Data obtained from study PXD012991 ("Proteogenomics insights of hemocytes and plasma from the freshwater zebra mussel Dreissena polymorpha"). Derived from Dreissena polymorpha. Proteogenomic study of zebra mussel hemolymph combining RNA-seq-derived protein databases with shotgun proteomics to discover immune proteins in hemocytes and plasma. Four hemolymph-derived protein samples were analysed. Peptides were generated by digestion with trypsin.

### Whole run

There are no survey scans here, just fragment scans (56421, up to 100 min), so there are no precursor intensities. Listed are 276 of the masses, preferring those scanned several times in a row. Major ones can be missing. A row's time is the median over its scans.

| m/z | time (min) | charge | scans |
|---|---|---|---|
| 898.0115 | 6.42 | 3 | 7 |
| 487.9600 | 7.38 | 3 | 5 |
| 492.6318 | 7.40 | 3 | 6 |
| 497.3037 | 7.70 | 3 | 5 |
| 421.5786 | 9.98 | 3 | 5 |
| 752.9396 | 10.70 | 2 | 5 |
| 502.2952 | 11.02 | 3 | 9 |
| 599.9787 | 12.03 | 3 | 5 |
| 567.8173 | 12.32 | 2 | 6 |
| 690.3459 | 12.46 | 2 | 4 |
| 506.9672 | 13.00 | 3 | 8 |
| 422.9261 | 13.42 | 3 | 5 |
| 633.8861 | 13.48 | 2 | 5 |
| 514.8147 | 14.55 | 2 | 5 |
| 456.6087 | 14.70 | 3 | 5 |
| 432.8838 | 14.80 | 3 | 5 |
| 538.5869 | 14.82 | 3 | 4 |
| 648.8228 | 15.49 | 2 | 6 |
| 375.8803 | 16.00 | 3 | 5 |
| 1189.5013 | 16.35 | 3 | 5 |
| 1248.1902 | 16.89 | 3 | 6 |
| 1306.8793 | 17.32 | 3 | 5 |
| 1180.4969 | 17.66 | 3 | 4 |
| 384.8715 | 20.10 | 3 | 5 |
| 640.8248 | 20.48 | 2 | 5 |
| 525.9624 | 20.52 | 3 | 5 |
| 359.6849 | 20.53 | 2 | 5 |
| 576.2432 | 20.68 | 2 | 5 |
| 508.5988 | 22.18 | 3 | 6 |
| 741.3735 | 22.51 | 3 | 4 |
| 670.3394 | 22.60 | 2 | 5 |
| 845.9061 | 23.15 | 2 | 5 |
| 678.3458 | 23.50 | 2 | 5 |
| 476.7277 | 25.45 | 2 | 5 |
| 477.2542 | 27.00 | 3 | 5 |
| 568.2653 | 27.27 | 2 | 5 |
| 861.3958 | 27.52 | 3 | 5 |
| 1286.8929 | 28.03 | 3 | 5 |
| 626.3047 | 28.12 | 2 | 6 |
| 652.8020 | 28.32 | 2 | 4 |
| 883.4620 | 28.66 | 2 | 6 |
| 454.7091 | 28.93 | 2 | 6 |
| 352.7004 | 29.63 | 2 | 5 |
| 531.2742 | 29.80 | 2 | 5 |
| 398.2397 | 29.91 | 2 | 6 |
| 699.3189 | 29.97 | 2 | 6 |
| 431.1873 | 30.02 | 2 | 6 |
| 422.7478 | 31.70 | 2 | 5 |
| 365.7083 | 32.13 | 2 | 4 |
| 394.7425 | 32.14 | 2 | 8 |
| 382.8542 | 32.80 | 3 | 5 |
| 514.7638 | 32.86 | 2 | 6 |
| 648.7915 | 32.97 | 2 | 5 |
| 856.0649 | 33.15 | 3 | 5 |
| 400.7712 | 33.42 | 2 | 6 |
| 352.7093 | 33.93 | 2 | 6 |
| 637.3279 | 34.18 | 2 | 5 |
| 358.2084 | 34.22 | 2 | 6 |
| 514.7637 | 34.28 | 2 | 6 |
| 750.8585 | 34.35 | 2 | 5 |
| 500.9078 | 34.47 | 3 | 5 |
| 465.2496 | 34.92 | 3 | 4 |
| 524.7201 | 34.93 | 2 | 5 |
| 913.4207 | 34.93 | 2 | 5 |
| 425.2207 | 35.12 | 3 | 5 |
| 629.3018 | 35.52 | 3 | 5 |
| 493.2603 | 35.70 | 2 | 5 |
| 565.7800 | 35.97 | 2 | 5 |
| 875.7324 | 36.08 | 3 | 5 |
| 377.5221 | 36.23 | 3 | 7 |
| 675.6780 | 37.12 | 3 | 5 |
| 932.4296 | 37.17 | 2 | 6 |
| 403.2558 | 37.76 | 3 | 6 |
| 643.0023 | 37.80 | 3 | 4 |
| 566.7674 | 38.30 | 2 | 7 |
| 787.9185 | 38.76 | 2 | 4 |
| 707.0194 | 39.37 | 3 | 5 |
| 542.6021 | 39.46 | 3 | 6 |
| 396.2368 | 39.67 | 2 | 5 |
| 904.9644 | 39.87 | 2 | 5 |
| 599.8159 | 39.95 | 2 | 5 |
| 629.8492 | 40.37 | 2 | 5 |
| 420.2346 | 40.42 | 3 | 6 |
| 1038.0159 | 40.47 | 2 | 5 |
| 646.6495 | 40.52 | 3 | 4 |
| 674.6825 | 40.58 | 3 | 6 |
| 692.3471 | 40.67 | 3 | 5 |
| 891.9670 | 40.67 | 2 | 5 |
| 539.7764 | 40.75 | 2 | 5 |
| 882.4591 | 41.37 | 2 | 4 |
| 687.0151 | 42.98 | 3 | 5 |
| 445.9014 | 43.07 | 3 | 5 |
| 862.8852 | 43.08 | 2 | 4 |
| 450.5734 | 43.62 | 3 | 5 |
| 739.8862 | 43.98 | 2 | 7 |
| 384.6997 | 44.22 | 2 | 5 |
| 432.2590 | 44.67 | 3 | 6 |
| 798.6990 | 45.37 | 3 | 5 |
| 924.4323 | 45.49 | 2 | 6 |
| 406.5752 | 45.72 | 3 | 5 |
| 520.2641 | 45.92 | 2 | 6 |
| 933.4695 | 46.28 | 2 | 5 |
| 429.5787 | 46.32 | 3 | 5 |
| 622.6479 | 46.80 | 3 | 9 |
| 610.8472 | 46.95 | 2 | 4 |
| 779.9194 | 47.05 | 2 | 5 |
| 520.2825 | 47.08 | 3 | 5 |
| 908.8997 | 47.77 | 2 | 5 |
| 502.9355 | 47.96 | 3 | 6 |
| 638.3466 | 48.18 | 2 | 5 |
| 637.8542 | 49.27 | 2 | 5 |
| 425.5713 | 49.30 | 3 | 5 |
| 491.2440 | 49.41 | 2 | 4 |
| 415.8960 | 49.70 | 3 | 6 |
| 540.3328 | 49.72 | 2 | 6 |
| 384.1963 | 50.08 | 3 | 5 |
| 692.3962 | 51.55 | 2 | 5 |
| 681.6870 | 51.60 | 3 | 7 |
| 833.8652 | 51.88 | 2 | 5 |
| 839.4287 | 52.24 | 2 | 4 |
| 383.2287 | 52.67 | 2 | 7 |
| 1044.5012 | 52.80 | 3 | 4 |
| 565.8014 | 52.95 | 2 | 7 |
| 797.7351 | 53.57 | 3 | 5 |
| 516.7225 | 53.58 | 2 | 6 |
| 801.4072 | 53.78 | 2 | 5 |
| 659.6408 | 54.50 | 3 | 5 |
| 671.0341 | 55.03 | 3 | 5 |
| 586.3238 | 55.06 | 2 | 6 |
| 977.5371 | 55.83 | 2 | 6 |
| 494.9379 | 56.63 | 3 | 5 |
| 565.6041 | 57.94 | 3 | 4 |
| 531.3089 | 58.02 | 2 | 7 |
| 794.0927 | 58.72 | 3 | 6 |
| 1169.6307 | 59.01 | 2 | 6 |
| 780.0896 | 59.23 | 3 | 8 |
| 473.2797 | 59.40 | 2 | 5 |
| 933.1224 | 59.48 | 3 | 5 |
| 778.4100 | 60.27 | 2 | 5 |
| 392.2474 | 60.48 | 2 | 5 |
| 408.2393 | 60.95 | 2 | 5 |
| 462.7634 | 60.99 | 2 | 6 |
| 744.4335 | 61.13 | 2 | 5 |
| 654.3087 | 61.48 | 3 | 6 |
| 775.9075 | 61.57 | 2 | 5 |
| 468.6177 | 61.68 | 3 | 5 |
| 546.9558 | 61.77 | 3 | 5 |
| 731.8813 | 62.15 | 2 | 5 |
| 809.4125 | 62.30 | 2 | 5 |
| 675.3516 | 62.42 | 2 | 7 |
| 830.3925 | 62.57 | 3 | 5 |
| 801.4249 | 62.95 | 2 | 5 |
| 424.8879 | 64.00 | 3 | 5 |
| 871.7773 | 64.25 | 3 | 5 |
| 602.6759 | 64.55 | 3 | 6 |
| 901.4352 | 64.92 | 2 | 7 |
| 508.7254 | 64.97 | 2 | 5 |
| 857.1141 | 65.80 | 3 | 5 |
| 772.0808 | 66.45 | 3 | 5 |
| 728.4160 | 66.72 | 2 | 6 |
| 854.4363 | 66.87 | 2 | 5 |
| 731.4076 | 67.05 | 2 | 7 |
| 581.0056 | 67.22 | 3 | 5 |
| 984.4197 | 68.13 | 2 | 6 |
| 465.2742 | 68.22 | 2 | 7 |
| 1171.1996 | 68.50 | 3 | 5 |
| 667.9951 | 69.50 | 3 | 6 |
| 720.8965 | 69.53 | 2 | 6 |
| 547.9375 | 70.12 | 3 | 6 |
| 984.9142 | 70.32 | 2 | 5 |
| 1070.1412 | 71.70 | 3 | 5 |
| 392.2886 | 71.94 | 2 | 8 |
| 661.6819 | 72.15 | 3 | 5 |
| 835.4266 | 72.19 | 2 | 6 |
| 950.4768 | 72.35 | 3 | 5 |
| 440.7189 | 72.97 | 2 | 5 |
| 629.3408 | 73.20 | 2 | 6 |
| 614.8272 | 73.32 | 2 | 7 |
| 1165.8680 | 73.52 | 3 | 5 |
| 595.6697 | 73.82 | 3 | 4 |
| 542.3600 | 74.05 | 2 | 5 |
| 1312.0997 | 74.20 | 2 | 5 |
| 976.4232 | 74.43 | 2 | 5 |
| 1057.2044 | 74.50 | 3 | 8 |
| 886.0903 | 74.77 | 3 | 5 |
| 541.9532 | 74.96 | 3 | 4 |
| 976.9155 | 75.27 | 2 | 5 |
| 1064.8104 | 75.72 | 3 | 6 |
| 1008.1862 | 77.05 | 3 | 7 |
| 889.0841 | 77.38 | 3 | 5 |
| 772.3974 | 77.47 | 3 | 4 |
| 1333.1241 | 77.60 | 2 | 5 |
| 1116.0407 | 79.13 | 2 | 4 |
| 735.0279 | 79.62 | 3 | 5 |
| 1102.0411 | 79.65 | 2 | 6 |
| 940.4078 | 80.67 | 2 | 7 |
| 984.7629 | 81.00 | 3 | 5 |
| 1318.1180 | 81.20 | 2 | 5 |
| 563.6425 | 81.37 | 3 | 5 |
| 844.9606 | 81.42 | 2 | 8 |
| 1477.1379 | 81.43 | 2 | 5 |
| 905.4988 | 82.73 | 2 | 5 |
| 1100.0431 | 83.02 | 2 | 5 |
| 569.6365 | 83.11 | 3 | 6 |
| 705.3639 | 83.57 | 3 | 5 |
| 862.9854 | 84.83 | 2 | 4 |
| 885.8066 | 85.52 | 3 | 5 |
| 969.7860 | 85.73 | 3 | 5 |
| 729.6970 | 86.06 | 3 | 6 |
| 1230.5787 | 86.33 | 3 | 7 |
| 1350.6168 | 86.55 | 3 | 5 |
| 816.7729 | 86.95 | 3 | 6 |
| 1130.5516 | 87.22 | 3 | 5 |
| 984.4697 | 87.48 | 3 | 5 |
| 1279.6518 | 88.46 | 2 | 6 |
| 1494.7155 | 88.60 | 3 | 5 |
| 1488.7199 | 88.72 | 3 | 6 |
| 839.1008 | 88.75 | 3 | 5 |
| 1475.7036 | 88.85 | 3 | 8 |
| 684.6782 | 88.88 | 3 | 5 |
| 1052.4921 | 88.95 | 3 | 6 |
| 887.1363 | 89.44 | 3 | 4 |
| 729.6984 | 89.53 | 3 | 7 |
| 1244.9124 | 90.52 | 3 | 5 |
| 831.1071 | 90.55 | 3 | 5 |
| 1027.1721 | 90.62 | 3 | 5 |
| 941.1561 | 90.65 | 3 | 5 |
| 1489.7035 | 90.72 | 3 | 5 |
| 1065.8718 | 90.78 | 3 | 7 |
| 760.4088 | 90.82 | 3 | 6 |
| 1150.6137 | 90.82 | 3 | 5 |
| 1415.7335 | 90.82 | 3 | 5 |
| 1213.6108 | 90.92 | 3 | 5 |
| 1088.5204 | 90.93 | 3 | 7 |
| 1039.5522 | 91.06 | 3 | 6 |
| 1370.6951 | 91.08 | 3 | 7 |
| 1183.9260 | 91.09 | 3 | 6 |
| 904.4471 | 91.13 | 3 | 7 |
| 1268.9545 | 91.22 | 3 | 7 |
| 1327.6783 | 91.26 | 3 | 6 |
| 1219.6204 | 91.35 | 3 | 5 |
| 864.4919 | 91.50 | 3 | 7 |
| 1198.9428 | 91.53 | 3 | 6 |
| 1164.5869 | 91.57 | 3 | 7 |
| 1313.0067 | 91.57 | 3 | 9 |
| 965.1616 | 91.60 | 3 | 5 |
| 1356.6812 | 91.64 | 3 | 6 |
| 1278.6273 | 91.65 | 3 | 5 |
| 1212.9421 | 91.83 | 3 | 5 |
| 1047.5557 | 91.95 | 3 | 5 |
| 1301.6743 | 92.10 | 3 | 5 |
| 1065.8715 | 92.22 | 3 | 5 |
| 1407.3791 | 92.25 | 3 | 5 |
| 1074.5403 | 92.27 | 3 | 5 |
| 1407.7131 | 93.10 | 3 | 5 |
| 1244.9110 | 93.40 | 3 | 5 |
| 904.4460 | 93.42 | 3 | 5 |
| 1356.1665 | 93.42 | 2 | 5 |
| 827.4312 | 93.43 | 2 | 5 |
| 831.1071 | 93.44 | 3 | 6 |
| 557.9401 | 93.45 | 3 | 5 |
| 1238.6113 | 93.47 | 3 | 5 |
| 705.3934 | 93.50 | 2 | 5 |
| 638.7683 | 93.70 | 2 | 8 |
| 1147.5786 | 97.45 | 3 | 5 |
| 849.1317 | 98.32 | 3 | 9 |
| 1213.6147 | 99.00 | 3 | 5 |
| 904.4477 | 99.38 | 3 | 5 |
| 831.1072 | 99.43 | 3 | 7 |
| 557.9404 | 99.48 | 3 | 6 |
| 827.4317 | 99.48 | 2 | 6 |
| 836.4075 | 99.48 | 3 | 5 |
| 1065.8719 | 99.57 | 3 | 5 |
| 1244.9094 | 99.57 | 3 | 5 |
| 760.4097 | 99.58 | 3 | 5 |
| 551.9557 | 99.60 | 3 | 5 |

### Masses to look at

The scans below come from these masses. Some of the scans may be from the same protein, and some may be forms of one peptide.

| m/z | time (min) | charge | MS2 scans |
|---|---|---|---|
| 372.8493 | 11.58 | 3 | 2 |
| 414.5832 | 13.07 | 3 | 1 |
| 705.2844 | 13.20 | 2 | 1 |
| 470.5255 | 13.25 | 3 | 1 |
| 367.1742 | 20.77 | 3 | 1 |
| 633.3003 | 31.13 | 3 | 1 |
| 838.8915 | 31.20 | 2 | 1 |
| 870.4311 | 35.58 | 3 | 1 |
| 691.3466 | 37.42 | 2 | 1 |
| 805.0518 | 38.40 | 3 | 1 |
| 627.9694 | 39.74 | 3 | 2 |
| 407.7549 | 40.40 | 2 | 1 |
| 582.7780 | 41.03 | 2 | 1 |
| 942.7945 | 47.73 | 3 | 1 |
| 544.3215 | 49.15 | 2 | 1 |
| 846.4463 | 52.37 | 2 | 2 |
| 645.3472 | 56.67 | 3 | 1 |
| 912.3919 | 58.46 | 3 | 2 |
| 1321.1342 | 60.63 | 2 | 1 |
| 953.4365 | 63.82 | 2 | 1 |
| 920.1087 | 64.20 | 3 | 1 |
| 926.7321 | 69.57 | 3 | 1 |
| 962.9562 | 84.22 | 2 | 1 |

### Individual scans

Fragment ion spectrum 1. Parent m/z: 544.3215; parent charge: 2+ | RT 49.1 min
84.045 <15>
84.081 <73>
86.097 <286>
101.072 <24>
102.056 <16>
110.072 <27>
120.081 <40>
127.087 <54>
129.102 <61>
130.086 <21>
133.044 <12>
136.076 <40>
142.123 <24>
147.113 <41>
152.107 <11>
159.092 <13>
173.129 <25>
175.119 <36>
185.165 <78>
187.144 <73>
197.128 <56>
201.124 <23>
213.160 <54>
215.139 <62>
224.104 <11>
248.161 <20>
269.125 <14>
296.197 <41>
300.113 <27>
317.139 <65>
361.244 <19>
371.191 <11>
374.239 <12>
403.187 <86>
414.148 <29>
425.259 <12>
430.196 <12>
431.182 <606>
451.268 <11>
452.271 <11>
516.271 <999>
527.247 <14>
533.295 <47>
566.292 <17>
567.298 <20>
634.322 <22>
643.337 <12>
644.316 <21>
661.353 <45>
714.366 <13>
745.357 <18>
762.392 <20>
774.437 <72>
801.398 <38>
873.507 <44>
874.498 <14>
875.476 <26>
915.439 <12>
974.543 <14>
Putative IDs: {"LTVLQGDITK": "99%"}
Protein: Histone H2A (DPMN_026831, A0A9D4LTB6)
Fragment matches: 84.045 is imm(Q-NH3); 84.081 is imm(K-NH3); 86.097 is imm(L/I); 101.072 is imm(Q); 129.102 is y1-H2O; 130.086 is y1-NH3; 147.113 is y1; 173.129 is int TV-CO; 185.165 is int VL-CO; 187.144 is a2; 197.128 is b2-H2O; 201.124 is int TV; 213.160 is int VL; 215.139 is b2; 248.161 is y2; 296.197 is b3-H2O; 361.244 is y3; 516.271 is y5-NH3; 533.295 is y5; 643.337 is y6-H2O; 661.353 is y6; 774.437 is y7; 873.507 is y8; 974.543 is y9

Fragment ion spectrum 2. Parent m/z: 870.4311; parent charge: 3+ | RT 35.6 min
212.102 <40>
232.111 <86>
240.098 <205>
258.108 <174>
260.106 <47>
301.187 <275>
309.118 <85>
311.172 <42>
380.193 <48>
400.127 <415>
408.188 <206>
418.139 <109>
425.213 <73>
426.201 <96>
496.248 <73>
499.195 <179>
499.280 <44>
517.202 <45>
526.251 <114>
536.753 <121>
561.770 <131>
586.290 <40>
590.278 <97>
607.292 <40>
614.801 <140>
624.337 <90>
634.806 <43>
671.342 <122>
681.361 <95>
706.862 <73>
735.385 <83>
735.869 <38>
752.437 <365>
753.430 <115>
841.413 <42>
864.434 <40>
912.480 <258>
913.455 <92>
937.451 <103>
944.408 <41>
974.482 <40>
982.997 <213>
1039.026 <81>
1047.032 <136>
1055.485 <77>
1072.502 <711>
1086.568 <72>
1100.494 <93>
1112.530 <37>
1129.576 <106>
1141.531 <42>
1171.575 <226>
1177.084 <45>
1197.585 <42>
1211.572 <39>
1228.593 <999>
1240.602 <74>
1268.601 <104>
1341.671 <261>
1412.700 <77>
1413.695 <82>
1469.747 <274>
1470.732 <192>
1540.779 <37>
Putative IDs: {"EQC(+57.02)VKPVNNAGALGVC(+57.02)C(+57.02)PRPTPGK": "99%"}
Protein: Uncharacterized protein (DPMN_108061, A0A9D4K816)
Fragment matches: 232.111 is int C(+57.02)V-CO; 240.098 is b2-H2O; 258.108 is b2; 260.106 is int C(+57.02)V; 301.187 is y3; 311.172 is int PVN; 400.127 is b3-H2O; 418.139 is b3; 425.213 is int PVNN; 496.248 is int PVNNA; 499.195 is b4-H2O; 499.280 is y5; 517.202 is b4; 526.251 is b9-H2O++; 536.753 is y9++; 561.770 is b10-H2O++; 586.290 is y10++; 590.278 is b11-H2O++; 614.801 is y11++; 634.806 is b12++; 671.342 is y12++; 706.862 is y13++; 735.385 is y14++; 752.437 is y7; 841.413 is b7; 864.434 is precursor-H2O+++; 912.480 is y8; 937.451 is b8-H2O; 974.482 is y19-NH3++; 982.997 is y19++; 1047.032 is y20++; 1055.485 is y9-NH3; 1072.502 is y9; 1171.575 is y10; 1197.585 is b11; 1211.572 is y11-NH3; 1228.593 is y11; 1240.602 is y23++; 1268.601 is b12; 1341.671 is y12; 1412.700 is y13; 1413.695 is y13 isotope; 1469.747 is y14; 1540.779 is y15

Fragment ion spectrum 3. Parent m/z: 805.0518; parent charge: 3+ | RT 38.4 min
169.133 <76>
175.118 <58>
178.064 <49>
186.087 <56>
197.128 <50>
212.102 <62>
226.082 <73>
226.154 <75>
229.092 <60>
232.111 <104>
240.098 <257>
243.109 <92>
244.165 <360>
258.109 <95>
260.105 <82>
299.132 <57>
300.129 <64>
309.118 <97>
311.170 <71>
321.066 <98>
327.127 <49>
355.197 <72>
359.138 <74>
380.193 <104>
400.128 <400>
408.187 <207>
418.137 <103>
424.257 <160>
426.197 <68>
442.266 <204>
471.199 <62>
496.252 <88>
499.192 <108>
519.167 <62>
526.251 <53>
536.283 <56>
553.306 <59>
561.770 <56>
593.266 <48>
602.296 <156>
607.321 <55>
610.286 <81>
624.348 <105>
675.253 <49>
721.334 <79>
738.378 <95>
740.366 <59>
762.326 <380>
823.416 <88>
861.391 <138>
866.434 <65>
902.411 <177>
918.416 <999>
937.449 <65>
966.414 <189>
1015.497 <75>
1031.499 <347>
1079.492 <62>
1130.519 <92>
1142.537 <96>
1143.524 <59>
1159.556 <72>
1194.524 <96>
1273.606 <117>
Putative IDs: {"EQC(+57.02)VKPVNNANQLGVC(+57.02)C(+57.02)PTPK": "99%"}
Protein: Uncharacterized protein (DPMN_108061, A0A9D4K816)
Fragment matches: 169.133 is int PV-CO; 186.087 is int NA; 197.128 is int PV; 226.154 is y2-H2O; 229.092 is int NN; 232.111 is int C(+57.02)V-CO; 240.098 is b2-H2O; 243.109 is int NQ; 244.165 is y2; 258.109 is b2; 260.105 is int C(+57.02)V; 300.129 is int NNA; 311.170 is int PVN; 321.066 is int C(+57.02)C(+57.02); 359.138 is int C(+57.02)PT; 400.128 is b3-H2O; 418.137 is b3; 424.257 is y4-H2O; 442.266 is y4; 496.252 is int PVNNA; 499.192 is b4-H2O; 519.167 is int C(+57.02)C(+57.02)PT; 526.251 is b9-H2O++; 561.770 is b10-H2O++; 602.296 is y5; 721.334 is y13-NH3++; 762.326 is y6; 823.416 is b7-H2O; 861.391 is y7; 918.416 is y8; 937.449 is b8-H2O; 1031.499 is y9; 1142.537 is y20++; 1159.556 is y10; 1273.606 is y11

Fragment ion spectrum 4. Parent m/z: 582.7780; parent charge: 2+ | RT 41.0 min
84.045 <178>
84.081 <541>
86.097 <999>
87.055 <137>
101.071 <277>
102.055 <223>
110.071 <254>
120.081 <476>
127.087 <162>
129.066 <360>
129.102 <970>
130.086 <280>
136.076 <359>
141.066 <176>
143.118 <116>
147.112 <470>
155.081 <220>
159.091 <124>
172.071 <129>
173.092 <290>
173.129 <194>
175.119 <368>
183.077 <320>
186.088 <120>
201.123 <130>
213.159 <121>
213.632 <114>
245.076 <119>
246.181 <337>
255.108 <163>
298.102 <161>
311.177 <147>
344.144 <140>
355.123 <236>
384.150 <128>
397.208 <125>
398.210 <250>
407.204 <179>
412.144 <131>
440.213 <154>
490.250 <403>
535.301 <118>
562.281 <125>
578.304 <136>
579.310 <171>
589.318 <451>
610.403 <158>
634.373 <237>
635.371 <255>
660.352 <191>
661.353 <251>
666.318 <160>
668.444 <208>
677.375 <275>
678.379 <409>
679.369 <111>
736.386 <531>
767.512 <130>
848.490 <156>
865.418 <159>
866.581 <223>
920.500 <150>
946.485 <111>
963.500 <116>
Putative IDs: {"AGGNEFVDEVK": "99%"}
Protein: Histone H2A (DPMN_026831, A0A9D4LTB6)
Fragment matches: 84.045 is imm(E-H2O); 84.081 is imm(K-NH3); 87.055 is imm(N); 101.071 is a2; 102.055 is imm(E); 120.081 is imm(F); 129.066 is b2; 129.102 is y1-H2O; 130.086 is y1-NH3; 147.112 is y1; 186.088 is b3; 246.181 is y2; 344.144 is int VDE; 412.144 is b5-NH3; 490.250 is y4; 589.318 is y5; 736.386 is y6

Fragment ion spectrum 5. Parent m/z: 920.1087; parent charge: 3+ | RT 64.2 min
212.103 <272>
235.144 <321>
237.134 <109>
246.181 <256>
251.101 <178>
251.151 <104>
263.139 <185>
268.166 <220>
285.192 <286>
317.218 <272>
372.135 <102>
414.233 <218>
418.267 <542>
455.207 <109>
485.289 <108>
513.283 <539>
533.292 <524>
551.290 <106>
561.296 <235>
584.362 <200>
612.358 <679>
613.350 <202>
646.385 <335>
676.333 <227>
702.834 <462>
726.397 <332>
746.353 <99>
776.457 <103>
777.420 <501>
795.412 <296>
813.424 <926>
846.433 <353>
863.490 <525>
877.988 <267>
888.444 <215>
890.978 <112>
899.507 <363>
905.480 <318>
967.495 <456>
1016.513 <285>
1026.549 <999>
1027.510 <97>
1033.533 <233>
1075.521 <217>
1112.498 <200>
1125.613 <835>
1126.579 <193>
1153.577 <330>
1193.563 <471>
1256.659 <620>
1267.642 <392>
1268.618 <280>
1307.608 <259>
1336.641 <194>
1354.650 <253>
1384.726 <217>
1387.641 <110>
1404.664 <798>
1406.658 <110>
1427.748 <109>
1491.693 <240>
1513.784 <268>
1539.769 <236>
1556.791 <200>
Putative IDs: {"YVIHVNSPGWNSPNC(+57.02)QQMLDTAVK": "99%"}
Protein: Histone H2A (DPMN_026831, A0A9D4LTB6)
Fragment matches: 212.103 is int PN; 235.144 is a2; 237.134 is int HV; 246.181 is y2; 251.151 is int IH; 263.139 is b2; 317.218 is y3; 372.135 is int PNC(+57.02); 418.267 is y4; 455.207 is int PGWN; 485.289 is a4; 513.283 is b4; 533.292 is y5; 612.358 is b5; 646.385 is y6; 702.834 is y12++; 726.397 is b6; 746.353 is y13++; 777.420 is y7; 795.412 is b7-H2O; 813.424 is b7; 888.444 is y8-NH3; 905.480 is y8; 967.495 is b9; 1016.513 is y9-NH3; 1033.533 is y9; 1153.577 is b10; 1193.563 is y10; 1307.608 is y11; 1336.641 is b12-H2O; 1354.650 is b12; 1387.641 is y12-NH3; 1404.664 is y12; 1491.693 is y13

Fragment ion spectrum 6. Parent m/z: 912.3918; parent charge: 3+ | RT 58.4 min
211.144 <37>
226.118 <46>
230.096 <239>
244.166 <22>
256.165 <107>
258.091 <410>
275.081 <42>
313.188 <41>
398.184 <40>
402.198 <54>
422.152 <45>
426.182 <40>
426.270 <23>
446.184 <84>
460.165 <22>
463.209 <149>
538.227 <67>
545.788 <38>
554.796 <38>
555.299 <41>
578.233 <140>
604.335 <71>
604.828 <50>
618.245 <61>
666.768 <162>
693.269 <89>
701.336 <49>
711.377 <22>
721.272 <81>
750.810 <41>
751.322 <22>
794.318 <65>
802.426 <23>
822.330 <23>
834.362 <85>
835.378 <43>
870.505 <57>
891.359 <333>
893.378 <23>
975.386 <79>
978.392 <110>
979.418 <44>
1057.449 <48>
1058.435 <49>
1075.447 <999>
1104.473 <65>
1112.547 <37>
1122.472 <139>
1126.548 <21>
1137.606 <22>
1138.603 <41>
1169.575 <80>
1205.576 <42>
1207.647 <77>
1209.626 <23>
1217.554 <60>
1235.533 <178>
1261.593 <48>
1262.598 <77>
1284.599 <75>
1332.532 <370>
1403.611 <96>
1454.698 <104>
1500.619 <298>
Putative IDs: {"DGKTPAMC(+57.02)GGFIPAPC(+57.02)PSPTDDC(+57.02)QR": "99%"}
Protein: Uncharacterized protein (DPMN_108061, A0A9D4K816)
Fragment matches: 211.144 is int IP; 230.096 is int PC(+57.02)-CO; 258.091 is int PC(+57.02); 275.081 is int C(+57.02)GG; 402.198 is b4; 422.152 is int C(+57.02)GGF; 426.182 is int PAPC(+57.02); 446.184 is y7++; 460.165 is int PAMC(+57.02); 463.209 is y3; 538.227 is y9++; 578.233 is y4; 618.245 is y10++; 666.768 is y11++; 693.269 is y5; 701.336 is b7; 750.810 is y13++; 794.318 is y6; 891.359 is y7; 975.386 is b10; 978.392 is y8; 1057.449 is y9-H2O; 1058.435 is y9-NH3; 1075.447 is y9; 1104.473 is b11-H2O; 1122.472 is b11; 1217.554 is b12-H2O; 1332.532 is y11; 1500.619 is y13

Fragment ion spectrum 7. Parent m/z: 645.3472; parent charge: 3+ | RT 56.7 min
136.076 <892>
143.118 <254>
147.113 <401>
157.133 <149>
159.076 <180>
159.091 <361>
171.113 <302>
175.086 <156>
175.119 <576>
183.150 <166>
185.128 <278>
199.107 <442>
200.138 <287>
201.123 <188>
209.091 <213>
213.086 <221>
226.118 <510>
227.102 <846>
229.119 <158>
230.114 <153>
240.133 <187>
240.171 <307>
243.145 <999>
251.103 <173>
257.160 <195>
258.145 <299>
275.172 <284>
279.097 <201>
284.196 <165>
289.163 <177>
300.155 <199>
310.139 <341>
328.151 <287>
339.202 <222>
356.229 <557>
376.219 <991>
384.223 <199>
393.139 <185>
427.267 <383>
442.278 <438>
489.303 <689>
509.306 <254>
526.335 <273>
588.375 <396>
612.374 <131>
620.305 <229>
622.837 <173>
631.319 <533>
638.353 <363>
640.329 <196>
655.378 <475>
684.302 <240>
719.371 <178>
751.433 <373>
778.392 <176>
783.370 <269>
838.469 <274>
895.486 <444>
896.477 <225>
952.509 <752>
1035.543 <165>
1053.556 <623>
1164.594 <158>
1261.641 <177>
Putative IDs: {"AK(+43.01)IAVEPETGGSYVITQK": "65%", "(+43.01)-AKIAVEPETGGSYVITQK": "20%"}
Same sequence; the site is what is uncertain.
Protein: Dyp-type peroxidase C-terminal domain-containing protein (DPMN_065845, A0A9D4BSD4)
Fragment matches for the first candidate: 136.076 is imm(Y); 143.118 is int AV-CO; 147.113 is y1; 157.133 is int IA-CO; 159.076 is int TG; 171.113 is int AV; 185.128 is int IA; 199.107 is int EP-CO; 201.123 is int VE-CO; 209.091 is int EP-H2O; 226.118 is b2-NH3; 227.102 is int EP; 229.119 is int VE; 230.114 is int TQ; 243.145 is b2; 251.103 is int SY; 257.160 is y2-H2O; 258.145 is y2-NH3; 275.172 is y2; 284.196 is int IAV; 300.155 is int AVE; 310.139 is int PET-H2O; 328.151 is int PET; 339.202 is b3-NH3; 356.229 is b3; 376.219 is y3; 427.267 is b4; 489.303 is y4; 509.306 is b5-NH3; 526.335 is b5; 588.375 is y5; 631.319 is y12-H2O++; 638.353 is b6-NH3; 640.329 is y12++; 655.378 is b6; 751.433 is y6; 838.469 is y7; 895.486 is y8; 952.509 is y9; 1035.543 is y10-H2O; 1053.556 is y10; 1164.594 is y11-H2O; 1261.641 is y12-H2O

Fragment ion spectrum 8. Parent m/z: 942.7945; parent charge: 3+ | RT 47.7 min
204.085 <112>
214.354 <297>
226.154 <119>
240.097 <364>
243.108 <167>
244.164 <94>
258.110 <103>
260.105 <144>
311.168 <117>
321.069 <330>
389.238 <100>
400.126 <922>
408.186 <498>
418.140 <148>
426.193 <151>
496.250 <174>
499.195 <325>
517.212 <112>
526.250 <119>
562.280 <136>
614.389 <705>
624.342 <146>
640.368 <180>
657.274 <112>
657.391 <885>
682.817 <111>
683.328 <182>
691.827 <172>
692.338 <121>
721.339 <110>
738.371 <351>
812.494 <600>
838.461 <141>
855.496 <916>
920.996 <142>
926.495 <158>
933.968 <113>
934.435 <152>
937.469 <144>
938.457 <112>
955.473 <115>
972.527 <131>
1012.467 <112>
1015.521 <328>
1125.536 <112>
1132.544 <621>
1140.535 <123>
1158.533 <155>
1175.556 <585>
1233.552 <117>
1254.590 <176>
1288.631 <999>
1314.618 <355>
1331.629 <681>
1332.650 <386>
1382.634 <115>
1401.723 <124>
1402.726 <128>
Against scan 3, this peptide measures about 413.23 Da heavier. The peaks in common include that scan's b2 and b3. Shifted by that mass: scan 3's y2 to 657.391 (y5 here), y4 to 855.496 (y7 here), y5 to 1015.521 (y8 here), y6 to 1175.556 (y9 here), y8 to 1331.629 (y11 here).
Putative IDs: {"EQC(+57.02)VKPVNNANQLGVC(+57.02)C(+57.02)PTPK(+43.01)LEK": "90%"}
Protein: Uncharacterized protein (DPMN_108061, A0A9D4K816)
Fragment matches: 226.154 is int KP; 240.097 is b2-H2O; 243.108 is int NQ; 258.110 is b2; 260.105 is int C(+57.02)V; 321.069 is int C(+57.02)C(+57.02); 389.238 is y3; 400.126 is b3-H2O; 418.140 is b3; 496.250 is int PVNNA; 499.195 is b4-H2O; 517.212 is b4; 526.250 is b9-H2O++; 640.368 is y5-NH3; 657.391 is y5; 682.817 is b12-H2O++; 691.827 is b12++; 838.461 is y7-NH3; 855.496 is y7; 937.469 is b8-H2O; 938.457 is b8-NH3; 955.473 is b8; 1015.521 is y8; 1140.535 is b10; 1158.533 is y9-NH3; 1175.556 is y9; 1254.590 is b11; 1314.618 is y11-NH3; 1331.629 is y11; 1382.634 is b12

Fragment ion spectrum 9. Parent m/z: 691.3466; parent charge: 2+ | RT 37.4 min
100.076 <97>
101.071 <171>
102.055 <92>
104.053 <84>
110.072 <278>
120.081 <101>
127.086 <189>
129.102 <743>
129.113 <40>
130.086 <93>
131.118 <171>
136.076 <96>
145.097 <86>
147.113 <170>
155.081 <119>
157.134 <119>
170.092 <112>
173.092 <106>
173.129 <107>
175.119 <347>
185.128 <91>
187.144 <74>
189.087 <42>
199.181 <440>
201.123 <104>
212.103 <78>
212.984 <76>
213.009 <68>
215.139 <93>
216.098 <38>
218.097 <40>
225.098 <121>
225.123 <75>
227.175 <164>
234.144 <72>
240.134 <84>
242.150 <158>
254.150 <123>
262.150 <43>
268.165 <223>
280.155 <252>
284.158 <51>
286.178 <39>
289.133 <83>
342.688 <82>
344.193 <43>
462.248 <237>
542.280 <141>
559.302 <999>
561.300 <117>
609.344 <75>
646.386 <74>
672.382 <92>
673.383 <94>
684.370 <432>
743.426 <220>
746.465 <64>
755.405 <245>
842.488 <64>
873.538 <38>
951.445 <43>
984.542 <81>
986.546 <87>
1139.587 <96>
Putative IDs: not identified

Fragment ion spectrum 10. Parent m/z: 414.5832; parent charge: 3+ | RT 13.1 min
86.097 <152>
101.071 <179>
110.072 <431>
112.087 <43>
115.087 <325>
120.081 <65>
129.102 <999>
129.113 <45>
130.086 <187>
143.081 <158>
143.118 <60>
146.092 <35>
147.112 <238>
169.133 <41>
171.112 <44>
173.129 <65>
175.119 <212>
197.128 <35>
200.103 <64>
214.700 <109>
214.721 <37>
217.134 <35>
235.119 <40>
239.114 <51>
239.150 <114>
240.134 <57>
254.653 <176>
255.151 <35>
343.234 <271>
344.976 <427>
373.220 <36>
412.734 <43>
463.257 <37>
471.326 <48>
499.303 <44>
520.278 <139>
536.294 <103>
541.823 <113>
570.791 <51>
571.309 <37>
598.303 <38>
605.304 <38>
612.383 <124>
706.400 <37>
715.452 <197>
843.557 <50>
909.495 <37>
Putative IDs: {"AAQQKPFKPVK": "99%"}
Protein: phenylalanine--tRNA ligase (DPMN_177105, A0A9D4IIQ1)
Fragment matches: 101.071 is imm(Q); 115.087 is a2; 120.081 is imm(F); 129.102 is y1-H2O; 130.086 is y1-NH3; 143.081 is b2; 147.112 is y1; 343.234 is y3; 373.220 is int KPF; 471.326 is y4; 541.823 is y9-NH3++; 715.452 is y6; 843.557 is y7

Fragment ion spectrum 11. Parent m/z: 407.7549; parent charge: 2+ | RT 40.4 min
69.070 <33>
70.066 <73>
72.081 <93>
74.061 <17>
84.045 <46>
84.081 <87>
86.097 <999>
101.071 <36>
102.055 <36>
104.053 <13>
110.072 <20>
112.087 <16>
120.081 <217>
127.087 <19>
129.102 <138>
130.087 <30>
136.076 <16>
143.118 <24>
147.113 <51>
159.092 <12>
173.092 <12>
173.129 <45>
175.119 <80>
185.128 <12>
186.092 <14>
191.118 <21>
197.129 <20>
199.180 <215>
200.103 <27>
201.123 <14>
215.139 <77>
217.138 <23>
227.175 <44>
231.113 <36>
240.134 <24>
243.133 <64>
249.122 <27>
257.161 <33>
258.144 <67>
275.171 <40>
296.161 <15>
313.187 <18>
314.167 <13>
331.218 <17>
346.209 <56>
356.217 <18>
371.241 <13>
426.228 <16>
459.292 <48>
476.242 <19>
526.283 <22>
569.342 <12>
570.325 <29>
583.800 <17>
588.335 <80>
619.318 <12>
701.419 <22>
Putative IDs: {"LLELAQK": "99%"}
Protein: Dyp-type peroxidase C-terminal domain-containing protein (DPMN_065845, A0A9D4BSD4)
Fragment matches: 84.045 is imm(E-H2O); 84.081 is imm(K-NH3); 86.097 is imm(L/I); 101.071 is imm(Q); 102.055 is imm(E); 129.102 is y1-H2O; 130.087 is y1-NH3; 147.113 is y1; 185.128 is int LA; 199.180 is a2; 200.103 is int AQ; 215.139 is int LE-CO; 227.175 is b2; 243.133 is int LE; 257.161 is y2-H2O; 258.144 is y2-NH3; 275.171 is y2; 313.187 is int LAQ; 346.209 is y3; 356.217 is b3; 459.292 is y4; 570.325 is y5-H2O; 588.335 is y5; 701.419 is y6

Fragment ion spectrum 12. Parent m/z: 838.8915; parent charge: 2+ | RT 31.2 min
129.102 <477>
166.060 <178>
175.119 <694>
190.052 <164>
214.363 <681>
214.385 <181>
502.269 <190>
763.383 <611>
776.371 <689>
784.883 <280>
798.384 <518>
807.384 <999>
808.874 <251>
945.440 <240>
Putative IDs: no confident match

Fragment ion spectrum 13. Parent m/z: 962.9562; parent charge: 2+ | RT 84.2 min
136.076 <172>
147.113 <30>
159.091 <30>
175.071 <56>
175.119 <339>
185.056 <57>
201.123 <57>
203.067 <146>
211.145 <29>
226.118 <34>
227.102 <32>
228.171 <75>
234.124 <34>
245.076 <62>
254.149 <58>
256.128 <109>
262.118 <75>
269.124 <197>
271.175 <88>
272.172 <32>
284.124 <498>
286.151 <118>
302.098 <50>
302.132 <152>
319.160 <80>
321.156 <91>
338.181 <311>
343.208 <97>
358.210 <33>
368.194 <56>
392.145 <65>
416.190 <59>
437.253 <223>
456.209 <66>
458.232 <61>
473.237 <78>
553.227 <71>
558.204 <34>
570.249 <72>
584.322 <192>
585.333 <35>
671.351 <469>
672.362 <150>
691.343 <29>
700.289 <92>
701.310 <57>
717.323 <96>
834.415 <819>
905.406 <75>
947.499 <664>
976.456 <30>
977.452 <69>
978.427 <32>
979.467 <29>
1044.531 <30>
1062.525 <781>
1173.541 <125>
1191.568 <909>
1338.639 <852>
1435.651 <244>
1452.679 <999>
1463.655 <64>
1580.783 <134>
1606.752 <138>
Putative IDs: {"DSVK(+43.01)NFEDIYSFVYR": "90%"}
Protein: Dyp-type peroxidase C-terminal domain-containing protein (DPMN_065845, A0A9D4BSD4)
Fragment matches: 136.076 is imm(Y); 175.071 is a2; 175.119 is y1; 185.056 is b2-H2O; 203.067 is b2; 234.124 is int NF-CO; 245.076 is int ED; 262.118 is int NF; 271.175 is int VK(+43.01); 284.124 is b3-H2O; 286.151 is int K(+43.01)N; 302.132 is b3; 321.156 is y2-NH3; 338.181 is y2; 358.210 is int SVK(+43.01); 392.145 is int FED; 437.253 is y3; 456.209 is b4-NH3; 473.237 is b4; 570.249 is b5-NH3; 584.322 is y4; 671.351 is y5; 717.323 is b6-NH3; 834.415 is y6; 947.499 is y7; 1062.525 is y8; 1191.568 is y9; 1338.639 is y10; 1435.651 is y11-NH3; 1452.679 is y11; 1606.752 is y12-NH3

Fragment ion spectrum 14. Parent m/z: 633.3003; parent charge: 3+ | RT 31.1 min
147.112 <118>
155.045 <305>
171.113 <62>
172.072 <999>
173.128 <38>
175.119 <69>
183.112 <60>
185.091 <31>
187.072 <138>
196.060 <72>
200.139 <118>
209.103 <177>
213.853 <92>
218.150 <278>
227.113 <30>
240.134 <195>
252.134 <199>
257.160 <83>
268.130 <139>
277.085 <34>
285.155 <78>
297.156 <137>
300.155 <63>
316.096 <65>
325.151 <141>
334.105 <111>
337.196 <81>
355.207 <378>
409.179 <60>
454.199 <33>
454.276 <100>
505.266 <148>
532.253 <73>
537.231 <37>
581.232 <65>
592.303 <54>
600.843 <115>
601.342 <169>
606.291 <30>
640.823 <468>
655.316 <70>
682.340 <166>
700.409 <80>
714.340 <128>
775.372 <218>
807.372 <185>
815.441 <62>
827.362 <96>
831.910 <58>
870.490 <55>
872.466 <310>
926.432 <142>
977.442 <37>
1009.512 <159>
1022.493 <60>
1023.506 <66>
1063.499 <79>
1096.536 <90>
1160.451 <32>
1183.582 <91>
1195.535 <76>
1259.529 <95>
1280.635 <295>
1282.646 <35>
Putative IDs: {"GNLGEM(+15.99)PSSHGDVFVHAK": "99%"}
Protein: Dyp-type peroxidase C-terminal domain-containing protein (DPMN_065845, A0A9D4BSD4)
Fragment matches: 147.112 is y1; 155.045 is b2-NH3; 171.113 is int LG; 172.072 is b2; 185.091 is int PS; 187.072 is int GE; 200.139 is y2-H2O; 209.103 is int HA; 218.150 is y2; 257.160 is a3; 268.130 is b3-NH3; 277.085 is int EM(+15.99); 285.155 is b3; 300.155 is int LGE; 316.096 is int GEM(+15.99)-H2O; 325.151 is b4-NH3; 334.105 is int GEM(+15.99); 337.196 is y3-H2O; 355.207 is y3; 409.179 is int PSSH; 454.276 is y4; 505.266 is y9++; 581.232 is int PSSHGD; 601.342 is y5; 640.823 is y12++; 682.340 is y13-CH4SO++; 700.409 is y6; 714.340 is y13++; 775.372 is y15-CH4SO++; 807.372 is y15++; 815.441 is y7; 872.466 is y8; 1009.512 is y9; 1183.582 is y11; 1280.635 is y12

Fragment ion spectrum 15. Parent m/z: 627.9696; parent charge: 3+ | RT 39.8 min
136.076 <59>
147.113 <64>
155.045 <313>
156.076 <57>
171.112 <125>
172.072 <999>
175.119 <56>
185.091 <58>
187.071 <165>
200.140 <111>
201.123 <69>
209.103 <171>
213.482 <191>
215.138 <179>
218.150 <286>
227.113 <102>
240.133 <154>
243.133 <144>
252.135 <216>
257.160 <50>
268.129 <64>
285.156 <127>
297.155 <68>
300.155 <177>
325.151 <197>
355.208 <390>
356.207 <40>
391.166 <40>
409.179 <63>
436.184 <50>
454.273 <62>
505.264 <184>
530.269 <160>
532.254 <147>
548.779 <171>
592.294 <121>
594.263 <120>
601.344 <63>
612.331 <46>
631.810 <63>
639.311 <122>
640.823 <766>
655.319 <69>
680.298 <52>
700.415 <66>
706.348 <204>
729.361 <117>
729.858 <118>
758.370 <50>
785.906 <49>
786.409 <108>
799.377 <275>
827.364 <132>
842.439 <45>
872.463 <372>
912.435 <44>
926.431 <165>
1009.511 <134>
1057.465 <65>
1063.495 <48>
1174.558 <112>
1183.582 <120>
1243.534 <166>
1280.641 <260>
Against scan 14, the neutral mass is about 15.99 Da lighter. Recurring here: that scan's y5, y6, y8, y9, y9++, y11, y12 and y12++. Shifted by that mass, divided by the ion's charge: scan 14's y13++ to 706.348, y15++ to 799.377.
Putative IDs: {"GNLGEMPSSHGDVFVHAK": "99%"}
Protein: Dyp-type peroxidase C-terminal domain-containing protein (DPMN_065845, A0A9D4BSD4)
Fragment matches: 147.113 is y1; 155.045 is b2-NH3; 171.112 is int LG; 172.072 is b2; 185.091 is int PS; 187.071 is int GE; 200.140 is y2-H2O; 201.123 is y2-NH3; 209.103 is int HA; 218.150 is y2; 257.160 is a3; 268.129 is b3-NH3; 285.156 is b3; 300.155 is int LGE; 325.151 is b4-NH3; 355.208 is y3; 454.273 is y4; 505.264 is y9++; 548.779 is y10++; 592.294 is y11++; 601.344 is y5; 631.810 is y12-H2O++; 640.823 is y12++; 700.415 is y6; 706.348 is y13++; 799.377 is y15++; 872.463 is y8; 1009.511 is y9; 1183.582 is y11; 1280.641 is y12

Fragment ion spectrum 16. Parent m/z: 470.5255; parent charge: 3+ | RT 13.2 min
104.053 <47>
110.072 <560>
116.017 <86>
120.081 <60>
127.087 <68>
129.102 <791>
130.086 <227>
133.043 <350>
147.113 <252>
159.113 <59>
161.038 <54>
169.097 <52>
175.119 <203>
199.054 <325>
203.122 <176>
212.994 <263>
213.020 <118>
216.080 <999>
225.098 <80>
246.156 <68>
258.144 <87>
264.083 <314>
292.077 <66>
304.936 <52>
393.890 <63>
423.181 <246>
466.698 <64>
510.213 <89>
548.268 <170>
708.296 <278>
Putative IDs: {"C(+57.02)MVSSHC(+57.02)GTNEK": "99%"}
Protein: Uncharacterized protein (DPMN_108061, A0A9D4K816)
Fragment matches: 104.053 is imm(M); 110.072 is imm(H); 129.102 is y1-H2O; 130.086 is y1-NH3; 133.043 is a1; 147.113 is y1; 225.098 is int SH; 258.144 is y2-H2O; 264.083 is a2; 292.077 is b2; 423.181 is y7++; 466.698 is y8++; 510.213 is y9++; 548.268 is y5; 708.296 is y6

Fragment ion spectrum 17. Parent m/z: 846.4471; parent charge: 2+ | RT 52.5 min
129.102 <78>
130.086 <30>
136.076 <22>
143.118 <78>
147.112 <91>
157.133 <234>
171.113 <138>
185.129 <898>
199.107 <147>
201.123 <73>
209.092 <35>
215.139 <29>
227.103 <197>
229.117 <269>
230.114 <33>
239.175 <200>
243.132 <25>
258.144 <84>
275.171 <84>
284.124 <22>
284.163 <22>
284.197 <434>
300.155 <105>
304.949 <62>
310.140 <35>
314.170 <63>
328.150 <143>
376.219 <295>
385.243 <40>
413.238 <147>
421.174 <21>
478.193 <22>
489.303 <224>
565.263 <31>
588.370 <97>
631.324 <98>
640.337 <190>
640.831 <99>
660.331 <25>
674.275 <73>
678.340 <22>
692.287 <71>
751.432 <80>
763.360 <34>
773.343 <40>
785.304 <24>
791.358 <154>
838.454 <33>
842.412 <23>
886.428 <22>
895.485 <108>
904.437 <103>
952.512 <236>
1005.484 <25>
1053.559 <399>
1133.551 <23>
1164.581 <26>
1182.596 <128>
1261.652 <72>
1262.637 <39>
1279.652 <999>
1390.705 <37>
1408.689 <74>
Putative IDs: {"IAVEPETGGSYVITQK": "99%"}
Protein: Dyp-type peroxidase C-terminal domain-containing protein (DPMN_065845, A0A9D4BSD4)
Fragment matches: 129.102 is y1-H2O; 130.086 is y1-NH3; 136.076 is imm(Y); 143.118 is int AV-CO; 147.112 is y1; 157.133 is a2; 171.113 is int AV; 185.129 is b2; 199.107 is int EP-CO; 201.123 is int VE-CO; 209.092 is int EP-H2O; 215.139 is int IT; 227.103 is int EP; 229.117 is int VE; 230.114 is int TQ; 258.144 is y2-NH3; 275.171 is y2; 284.197 is b3; 300.155 is int AVE; 310.140 is int PET-H2O; 328.150 is int PET; 376.219 is y3; 385.243 is a4; 413.238 is b4; 489.303 is y4; 588.370 is y5; 631.324 is y12-H2O++; 640.337 is y12++; 751.432 is y6; 838.454 is y7; 895.485 is y8; 952.512 is y9; 1053.559 is y10; 1164.581 is y11-H2O; 1182.596 is y11; 1261.652 is y12-H2O; 1262.637 is y12-NH3; 1279.652 is y12; 1408.689 is y13

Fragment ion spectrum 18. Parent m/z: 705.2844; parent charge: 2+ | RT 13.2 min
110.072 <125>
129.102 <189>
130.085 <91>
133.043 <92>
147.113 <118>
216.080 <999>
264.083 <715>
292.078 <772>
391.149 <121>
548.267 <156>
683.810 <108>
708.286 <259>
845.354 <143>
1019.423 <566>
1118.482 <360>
Same neutral mass as scan 16, in a different charge state and at about the same time. The peaks in common include that scan's b2, y1 and y5.
Putative IDs: {"C(+57.02)MVSSHC(+57.02)GTNEK": "99%"}
Protein: Uncharacterized protein (DPMN_108061, A0A9D4K816)
Fragment matches: 110.072 is imm(H); 129.102 is y1-H2O; 130.085 is y1-NH3; 133.043 is a1; 147.113 is y1; 264.083 is a2; 292.078 is b2; 391.149 is b3; 548.267 is y5; 845.354 is y7; 1019.423 is y9; 1118.482 is y10

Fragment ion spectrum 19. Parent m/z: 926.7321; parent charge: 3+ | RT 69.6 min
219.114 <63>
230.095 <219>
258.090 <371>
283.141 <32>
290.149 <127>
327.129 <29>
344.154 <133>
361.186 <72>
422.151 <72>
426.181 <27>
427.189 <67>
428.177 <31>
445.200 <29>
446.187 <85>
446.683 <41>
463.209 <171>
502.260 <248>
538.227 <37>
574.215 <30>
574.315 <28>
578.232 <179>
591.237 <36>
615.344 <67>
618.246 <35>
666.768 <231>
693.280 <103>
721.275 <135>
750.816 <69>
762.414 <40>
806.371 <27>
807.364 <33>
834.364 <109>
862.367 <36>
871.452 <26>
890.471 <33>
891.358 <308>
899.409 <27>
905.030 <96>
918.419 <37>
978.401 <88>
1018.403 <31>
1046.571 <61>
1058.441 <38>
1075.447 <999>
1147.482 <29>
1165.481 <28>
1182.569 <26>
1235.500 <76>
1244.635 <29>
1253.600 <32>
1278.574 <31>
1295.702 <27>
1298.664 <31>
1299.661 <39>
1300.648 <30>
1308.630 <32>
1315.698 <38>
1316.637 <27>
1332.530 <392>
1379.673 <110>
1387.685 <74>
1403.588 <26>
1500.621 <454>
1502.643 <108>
Against scan 6, this peptide measures about 43.02 Da heavier. The peaks in common include scan 6's y8, y9, y9++, y10++, y11, y11++, y13 and y13++. Moved by the same mass: that scan's b10 to 1018.403, b11 to 1165.481.
Putative IDs: {"DGK(+43.01)TPAMC(+57.02)GGFIPAPC(+57.02)PSPTDDC(+57.02)QR": "85%", "(+43.01)-DGKTPAMC(+57.02)GGFIPAPC(+57.02)PSPTDDC(+57.02)QR": "5%"}
Same sequence; the site is what is uncertain.
Protein: Uncharacterized protein (DPMN_108061, A0A9D4K816)
Fragment matches for the first candidate: 230.095 is int PC(+57.02)-CO; 258.090 is int PC(+57.02); 327.129 is b3-NH3; 344.154 is b3; 422.151 is int C(+57.02)GGF; 426.181 is int PAPC(+57.02); 427.189 is b4-H2O; 428.177 is b4-NH3; 445.200 is b4; 446.187 is y7++; 463.209 is y3; 538.227 is y9++; 574.215 is int PAMC(+57.02)GG; 578.232 is y4; 618.246 is y10++; 666.768 is y11++; 693.280 is y12-H2O++; 750.816 is y13++; 807.364 is y14++; 891.358 is y7; 978.401 is y8; 1018.403 is b10; 1058.441 is y9-NH3; 1075.447 is y9; 1147.482 is b11-H2O; 1165.481 is b11; 1235.500 is y10; 1278.574 is b12; 1332.530 is y11; 1403.588 is y12; 1500.621 is y13

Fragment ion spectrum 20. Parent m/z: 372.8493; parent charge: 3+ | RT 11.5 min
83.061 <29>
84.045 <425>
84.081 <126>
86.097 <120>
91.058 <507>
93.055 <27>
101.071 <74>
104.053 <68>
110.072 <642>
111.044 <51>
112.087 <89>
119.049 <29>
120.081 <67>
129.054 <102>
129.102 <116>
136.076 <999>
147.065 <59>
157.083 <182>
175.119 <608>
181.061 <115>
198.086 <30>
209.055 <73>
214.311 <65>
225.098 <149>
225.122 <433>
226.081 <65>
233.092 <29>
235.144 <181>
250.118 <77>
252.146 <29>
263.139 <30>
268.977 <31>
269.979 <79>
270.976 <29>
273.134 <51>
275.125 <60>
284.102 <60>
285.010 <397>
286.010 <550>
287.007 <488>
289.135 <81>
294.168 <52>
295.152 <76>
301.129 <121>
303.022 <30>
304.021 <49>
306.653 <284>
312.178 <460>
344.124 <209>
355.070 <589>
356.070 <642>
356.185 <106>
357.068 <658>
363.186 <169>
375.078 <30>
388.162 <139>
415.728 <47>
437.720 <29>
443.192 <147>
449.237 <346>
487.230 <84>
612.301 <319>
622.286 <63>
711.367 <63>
Putative IDs: {"QNYVYHHR": "99%"}
Protein: Dyp-type peroxidase C-terminal domain-containing protein (DPMN_065845, A0A9D4BSD4)
Fragment matches: 84.045 is imm(Q-NH3); 101.071 is a1; 110.072 is imm(H); 112.087 is imm(R-NH3); 136.076 is imm(Y); 175.119 is y1; 225.098 is b2-H2O; 225.122 is y3++; 226.081 is b2-NH3; 235.144 is int YV-CO; 263.139 is int YV; 273.134 is int YH-CO; 275.125 is int HH; 294.168 is y2-H2O; 295.152 is y2-NH3; 301.129 is int YH; 306.653 is y4++; 312.178 is y2; 356.185 is y5++; 388.162 is b3-H2O; 437.720 is y6++; 449.237 is y3; 487.230 is b4-H2O; 612.301 is y4; 711.367 is y5

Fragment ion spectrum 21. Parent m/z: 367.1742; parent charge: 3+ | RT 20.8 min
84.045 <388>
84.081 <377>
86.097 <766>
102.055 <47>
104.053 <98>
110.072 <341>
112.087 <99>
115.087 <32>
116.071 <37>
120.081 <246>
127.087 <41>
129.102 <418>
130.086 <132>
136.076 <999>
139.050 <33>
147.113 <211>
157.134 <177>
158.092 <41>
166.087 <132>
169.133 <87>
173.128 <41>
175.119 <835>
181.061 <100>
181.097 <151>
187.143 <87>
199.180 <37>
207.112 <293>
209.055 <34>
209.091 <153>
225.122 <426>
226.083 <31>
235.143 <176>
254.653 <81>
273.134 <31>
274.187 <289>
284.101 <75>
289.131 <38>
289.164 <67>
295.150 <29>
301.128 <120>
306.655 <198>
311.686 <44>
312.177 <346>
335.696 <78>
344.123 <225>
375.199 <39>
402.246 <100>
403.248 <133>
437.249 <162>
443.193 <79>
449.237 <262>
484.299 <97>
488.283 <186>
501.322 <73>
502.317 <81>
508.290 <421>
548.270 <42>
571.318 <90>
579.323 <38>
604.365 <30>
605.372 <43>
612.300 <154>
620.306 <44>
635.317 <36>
Relative to scan 20, this peptide measures about 17.03 Da lighter. The peaks in common include scan 20's y1, y2, y3, y3++, y4 and y4++.
Putative IDs: {"(-17.03)-QNYVYHHR": "98%"}
Protein: Dyp-type peroxidase C-terminal domain-containing protein (DPMN_065845, A0A9D4BSD4)
Fragment matches: 84.045 is a1; 110.072 is imm(H); 112.087 is imm(R-NH3); 136.076 is imm(Y); 158.092 is y1-NH3; 175.119 is y1; 209.055 is b2-NH3; 225.122 is y3++; 226.083 is b2; 295.150 is y2-NH3; 306.655 is y4++; 312.177 is y2; 449.237 is y3; 612.300 is y4

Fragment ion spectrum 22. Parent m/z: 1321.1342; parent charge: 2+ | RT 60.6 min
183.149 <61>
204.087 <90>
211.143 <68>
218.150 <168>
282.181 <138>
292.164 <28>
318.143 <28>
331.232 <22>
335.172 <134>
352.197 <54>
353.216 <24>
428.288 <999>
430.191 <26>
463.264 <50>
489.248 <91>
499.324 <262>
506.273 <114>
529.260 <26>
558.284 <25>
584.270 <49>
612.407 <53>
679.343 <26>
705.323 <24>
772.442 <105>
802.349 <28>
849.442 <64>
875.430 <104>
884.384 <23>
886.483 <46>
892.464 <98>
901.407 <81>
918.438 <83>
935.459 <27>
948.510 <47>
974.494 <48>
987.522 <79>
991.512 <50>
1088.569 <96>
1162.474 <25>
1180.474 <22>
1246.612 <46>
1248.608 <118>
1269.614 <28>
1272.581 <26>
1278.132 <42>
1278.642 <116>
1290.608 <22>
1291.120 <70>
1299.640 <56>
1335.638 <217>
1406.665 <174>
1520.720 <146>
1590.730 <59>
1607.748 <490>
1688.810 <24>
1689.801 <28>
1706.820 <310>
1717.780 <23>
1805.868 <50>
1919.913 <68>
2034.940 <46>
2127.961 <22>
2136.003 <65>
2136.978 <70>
Putative IDs: no reliable match

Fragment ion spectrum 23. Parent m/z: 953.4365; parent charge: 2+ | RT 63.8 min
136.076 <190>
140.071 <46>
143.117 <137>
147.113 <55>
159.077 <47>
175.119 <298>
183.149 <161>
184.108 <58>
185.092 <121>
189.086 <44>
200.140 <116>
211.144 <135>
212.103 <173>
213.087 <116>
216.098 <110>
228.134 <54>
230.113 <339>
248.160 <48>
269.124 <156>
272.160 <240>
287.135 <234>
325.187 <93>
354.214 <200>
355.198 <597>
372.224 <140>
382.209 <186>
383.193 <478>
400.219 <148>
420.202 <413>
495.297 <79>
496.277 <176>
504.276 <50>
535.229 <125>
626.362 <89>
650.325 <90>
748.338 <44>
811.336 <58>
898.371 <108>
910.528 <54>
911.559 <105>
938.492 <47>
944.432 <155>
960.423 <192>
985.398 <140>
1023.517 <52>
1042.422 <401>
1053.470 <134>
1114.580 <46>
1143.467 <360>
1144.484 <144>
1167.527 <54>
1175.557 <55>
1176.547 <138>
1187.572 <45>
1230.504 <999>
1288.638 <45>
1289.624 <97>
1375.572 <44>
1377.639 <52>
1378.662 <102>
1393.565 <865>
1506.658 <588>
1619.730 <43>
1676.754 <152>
Putative IDs: {"QTGILYSTGSSFEDMNR": "75%", "none of these": "25%"}
Fragment matches: 136.076 is imm(Y); 159.077 is int TG; 175.119 is y1; 189.086 is int ST; 212.103 is b2-H2O; 213.087 is b2-NH3; 230.113 is b2; 269.124 is b3-H2O; 272.160 is int TGI; 287.135 is b3; 372.224 is a4; 382.209 is b4-H2O; 383.193 is b4-NH3; 400.219 is b4; 420.202 is y3; 495.297 is b5-H2O; 496.277 is b5-NH3; 535.229 is y4; 811.336 is y6; 898.371 is y7; 944.432 is precursor-H2O++; 985.398 is y8; 1042.422 is y9; 1143.467 is y10; 1230.504 is y11; 1375.572 is y12-H2O; 1393.565 is y12; 1506.658 is y13; 1619.730 is y14; 1676.754 is y15

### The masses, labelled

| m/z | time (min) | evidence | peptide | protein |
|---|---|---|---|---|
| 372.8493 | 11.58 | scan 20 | QNYVYHHR | Dyp-type peroxidase C-terminal domain-containing protein (A0A9D4BSD4) |
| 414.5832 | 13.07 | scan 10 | AAQQKPFKPVK | phenylalanine--tRNA ligase (A0A9D4IIQ1) |
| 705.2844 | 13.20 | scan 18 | C(+57.02)MVSSHC(+57.02)GTNEK | Uncharacterized protein (A0A9D4K816) |
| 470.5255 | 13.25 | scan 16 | C(+57.02)MVSSHC(+57.02)GTNEK | Uncharacterized protein (A0A9D4K816) |
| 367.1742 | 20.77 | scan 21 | (-17.03)-QNYVYHHR | Dyp-type peroxidase C-terminal domain-containing protein (A0A9D4BSD4) |
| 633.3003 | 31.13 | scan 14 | GNLGEM(+15.99)PSSHGDVFVHAK | Dyp-type peroxidase C-terminal domain-containing protein (A0A9D4BSD4) |
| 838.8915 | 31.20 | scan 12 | unknown | - |
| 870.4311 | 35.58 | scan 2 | EQC(+57.02)VKPVNNAGALGVC(+57.02)C(+57.02)PRPTPGK | Uncharacterized protein (A0A9D4K816) |
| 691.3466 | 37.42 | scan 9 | unknown | - |
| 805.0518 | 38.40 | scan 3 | EQC(+57.02)VKPVNNANQLGVC(+57.02)C(+57.02)PTPK | Uncharacterized protein (A0A9D4K816) |
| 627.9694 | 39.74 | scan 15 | GNLGEMPSSHGDVFVHAK | Dyp-type peroxidase C-terminal domain-containing protein (A0A9D4BSD4) |
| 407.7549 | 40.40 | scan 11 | LLELAQK | Dyp-type peroxidase C-terminal domain-containing protein (A0A9D4BSD4) |
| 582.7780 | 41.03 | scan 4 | AGGNEFVDEVK | Histone H2A (A0A9D4LTB6) |
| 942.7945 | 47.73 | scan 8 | EQC(+57.02)VKPVNNANQLGVC(+57.02)C(+57.02)PTPK(+43.01)LEK | Uncharacterized protein (A0A9D4K816) |
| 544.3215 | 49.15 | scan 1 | LTVLQGDITK | Histone H2A (A0A9D4LTB6) |
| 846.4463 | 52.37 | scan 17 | IAVEPETGGSYVITQK | Dyp-type peroxidase C-terminal domain-containing protein (A0A9D4BSD4) |
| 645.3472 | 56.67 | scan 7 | AK(+43.01)IAVEPETGGSYVITQK (site uncertain) | Dyp-type peroxidase C-terminal domain-containing protein (A0A9D4BSD4) |
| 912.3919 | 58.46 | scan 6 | DGKTPAMC(+57.02)GGFIPAPC(+57.02)PSPTDDC(+57.02)QR | Uncharacterized protein (A0A9D4K816) |
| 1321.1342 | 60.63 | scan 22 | unknown | - |
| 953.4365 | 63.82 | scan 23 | QTGILYSTGSSFEDMNR (uncertain) | - |
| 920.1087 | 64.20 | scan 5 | YVIHVNSPGWNSPNC(+57.02)QQMLDTAVK | Histone H2A (A0A9D4LTB6) |
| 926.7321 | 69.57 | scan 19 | DGK(+43.01)TPAMC(+57.02)GGFIPAPC(+57.02)PSPTDDC(+57.02)QR (site uncertain) | Uncharacterized protein (A0A9D4K816) |
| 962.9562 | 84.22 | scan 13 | DSVK(+43.01)NFEDIYSFVYR | Dyp-type peroxidase C-terminal domain-containing protein (A0A9D4BSD4) |

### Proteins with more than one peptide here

- Scans 1, 4 and 5: 3 peptides of Histone H2A (DPMN_026831, A0A9D4LTB6). These scans cover residues 199-208, 235-245 and 271-294 of its 370 residues.
- Scans 2, 3, 6, 8, 16, 18 and 19: 5 peptides of Uncharacterized protein (DPMN_108061, A0A9D4K816). These scans cover residues 34-45, 133-156, 223-246 and 255-279 of its 334 residues.
- Scans 7, 11, 13, 14, 15, 17, 20 and 21: 6 peptides of Dyp-type peroxidase C-terminal domain-containing protein (DPMN_065845, A0A9D4BSD4). These scans cover residues 156-163, 165-182, 189-195, 203-217 and 239-256 of its 384 residues.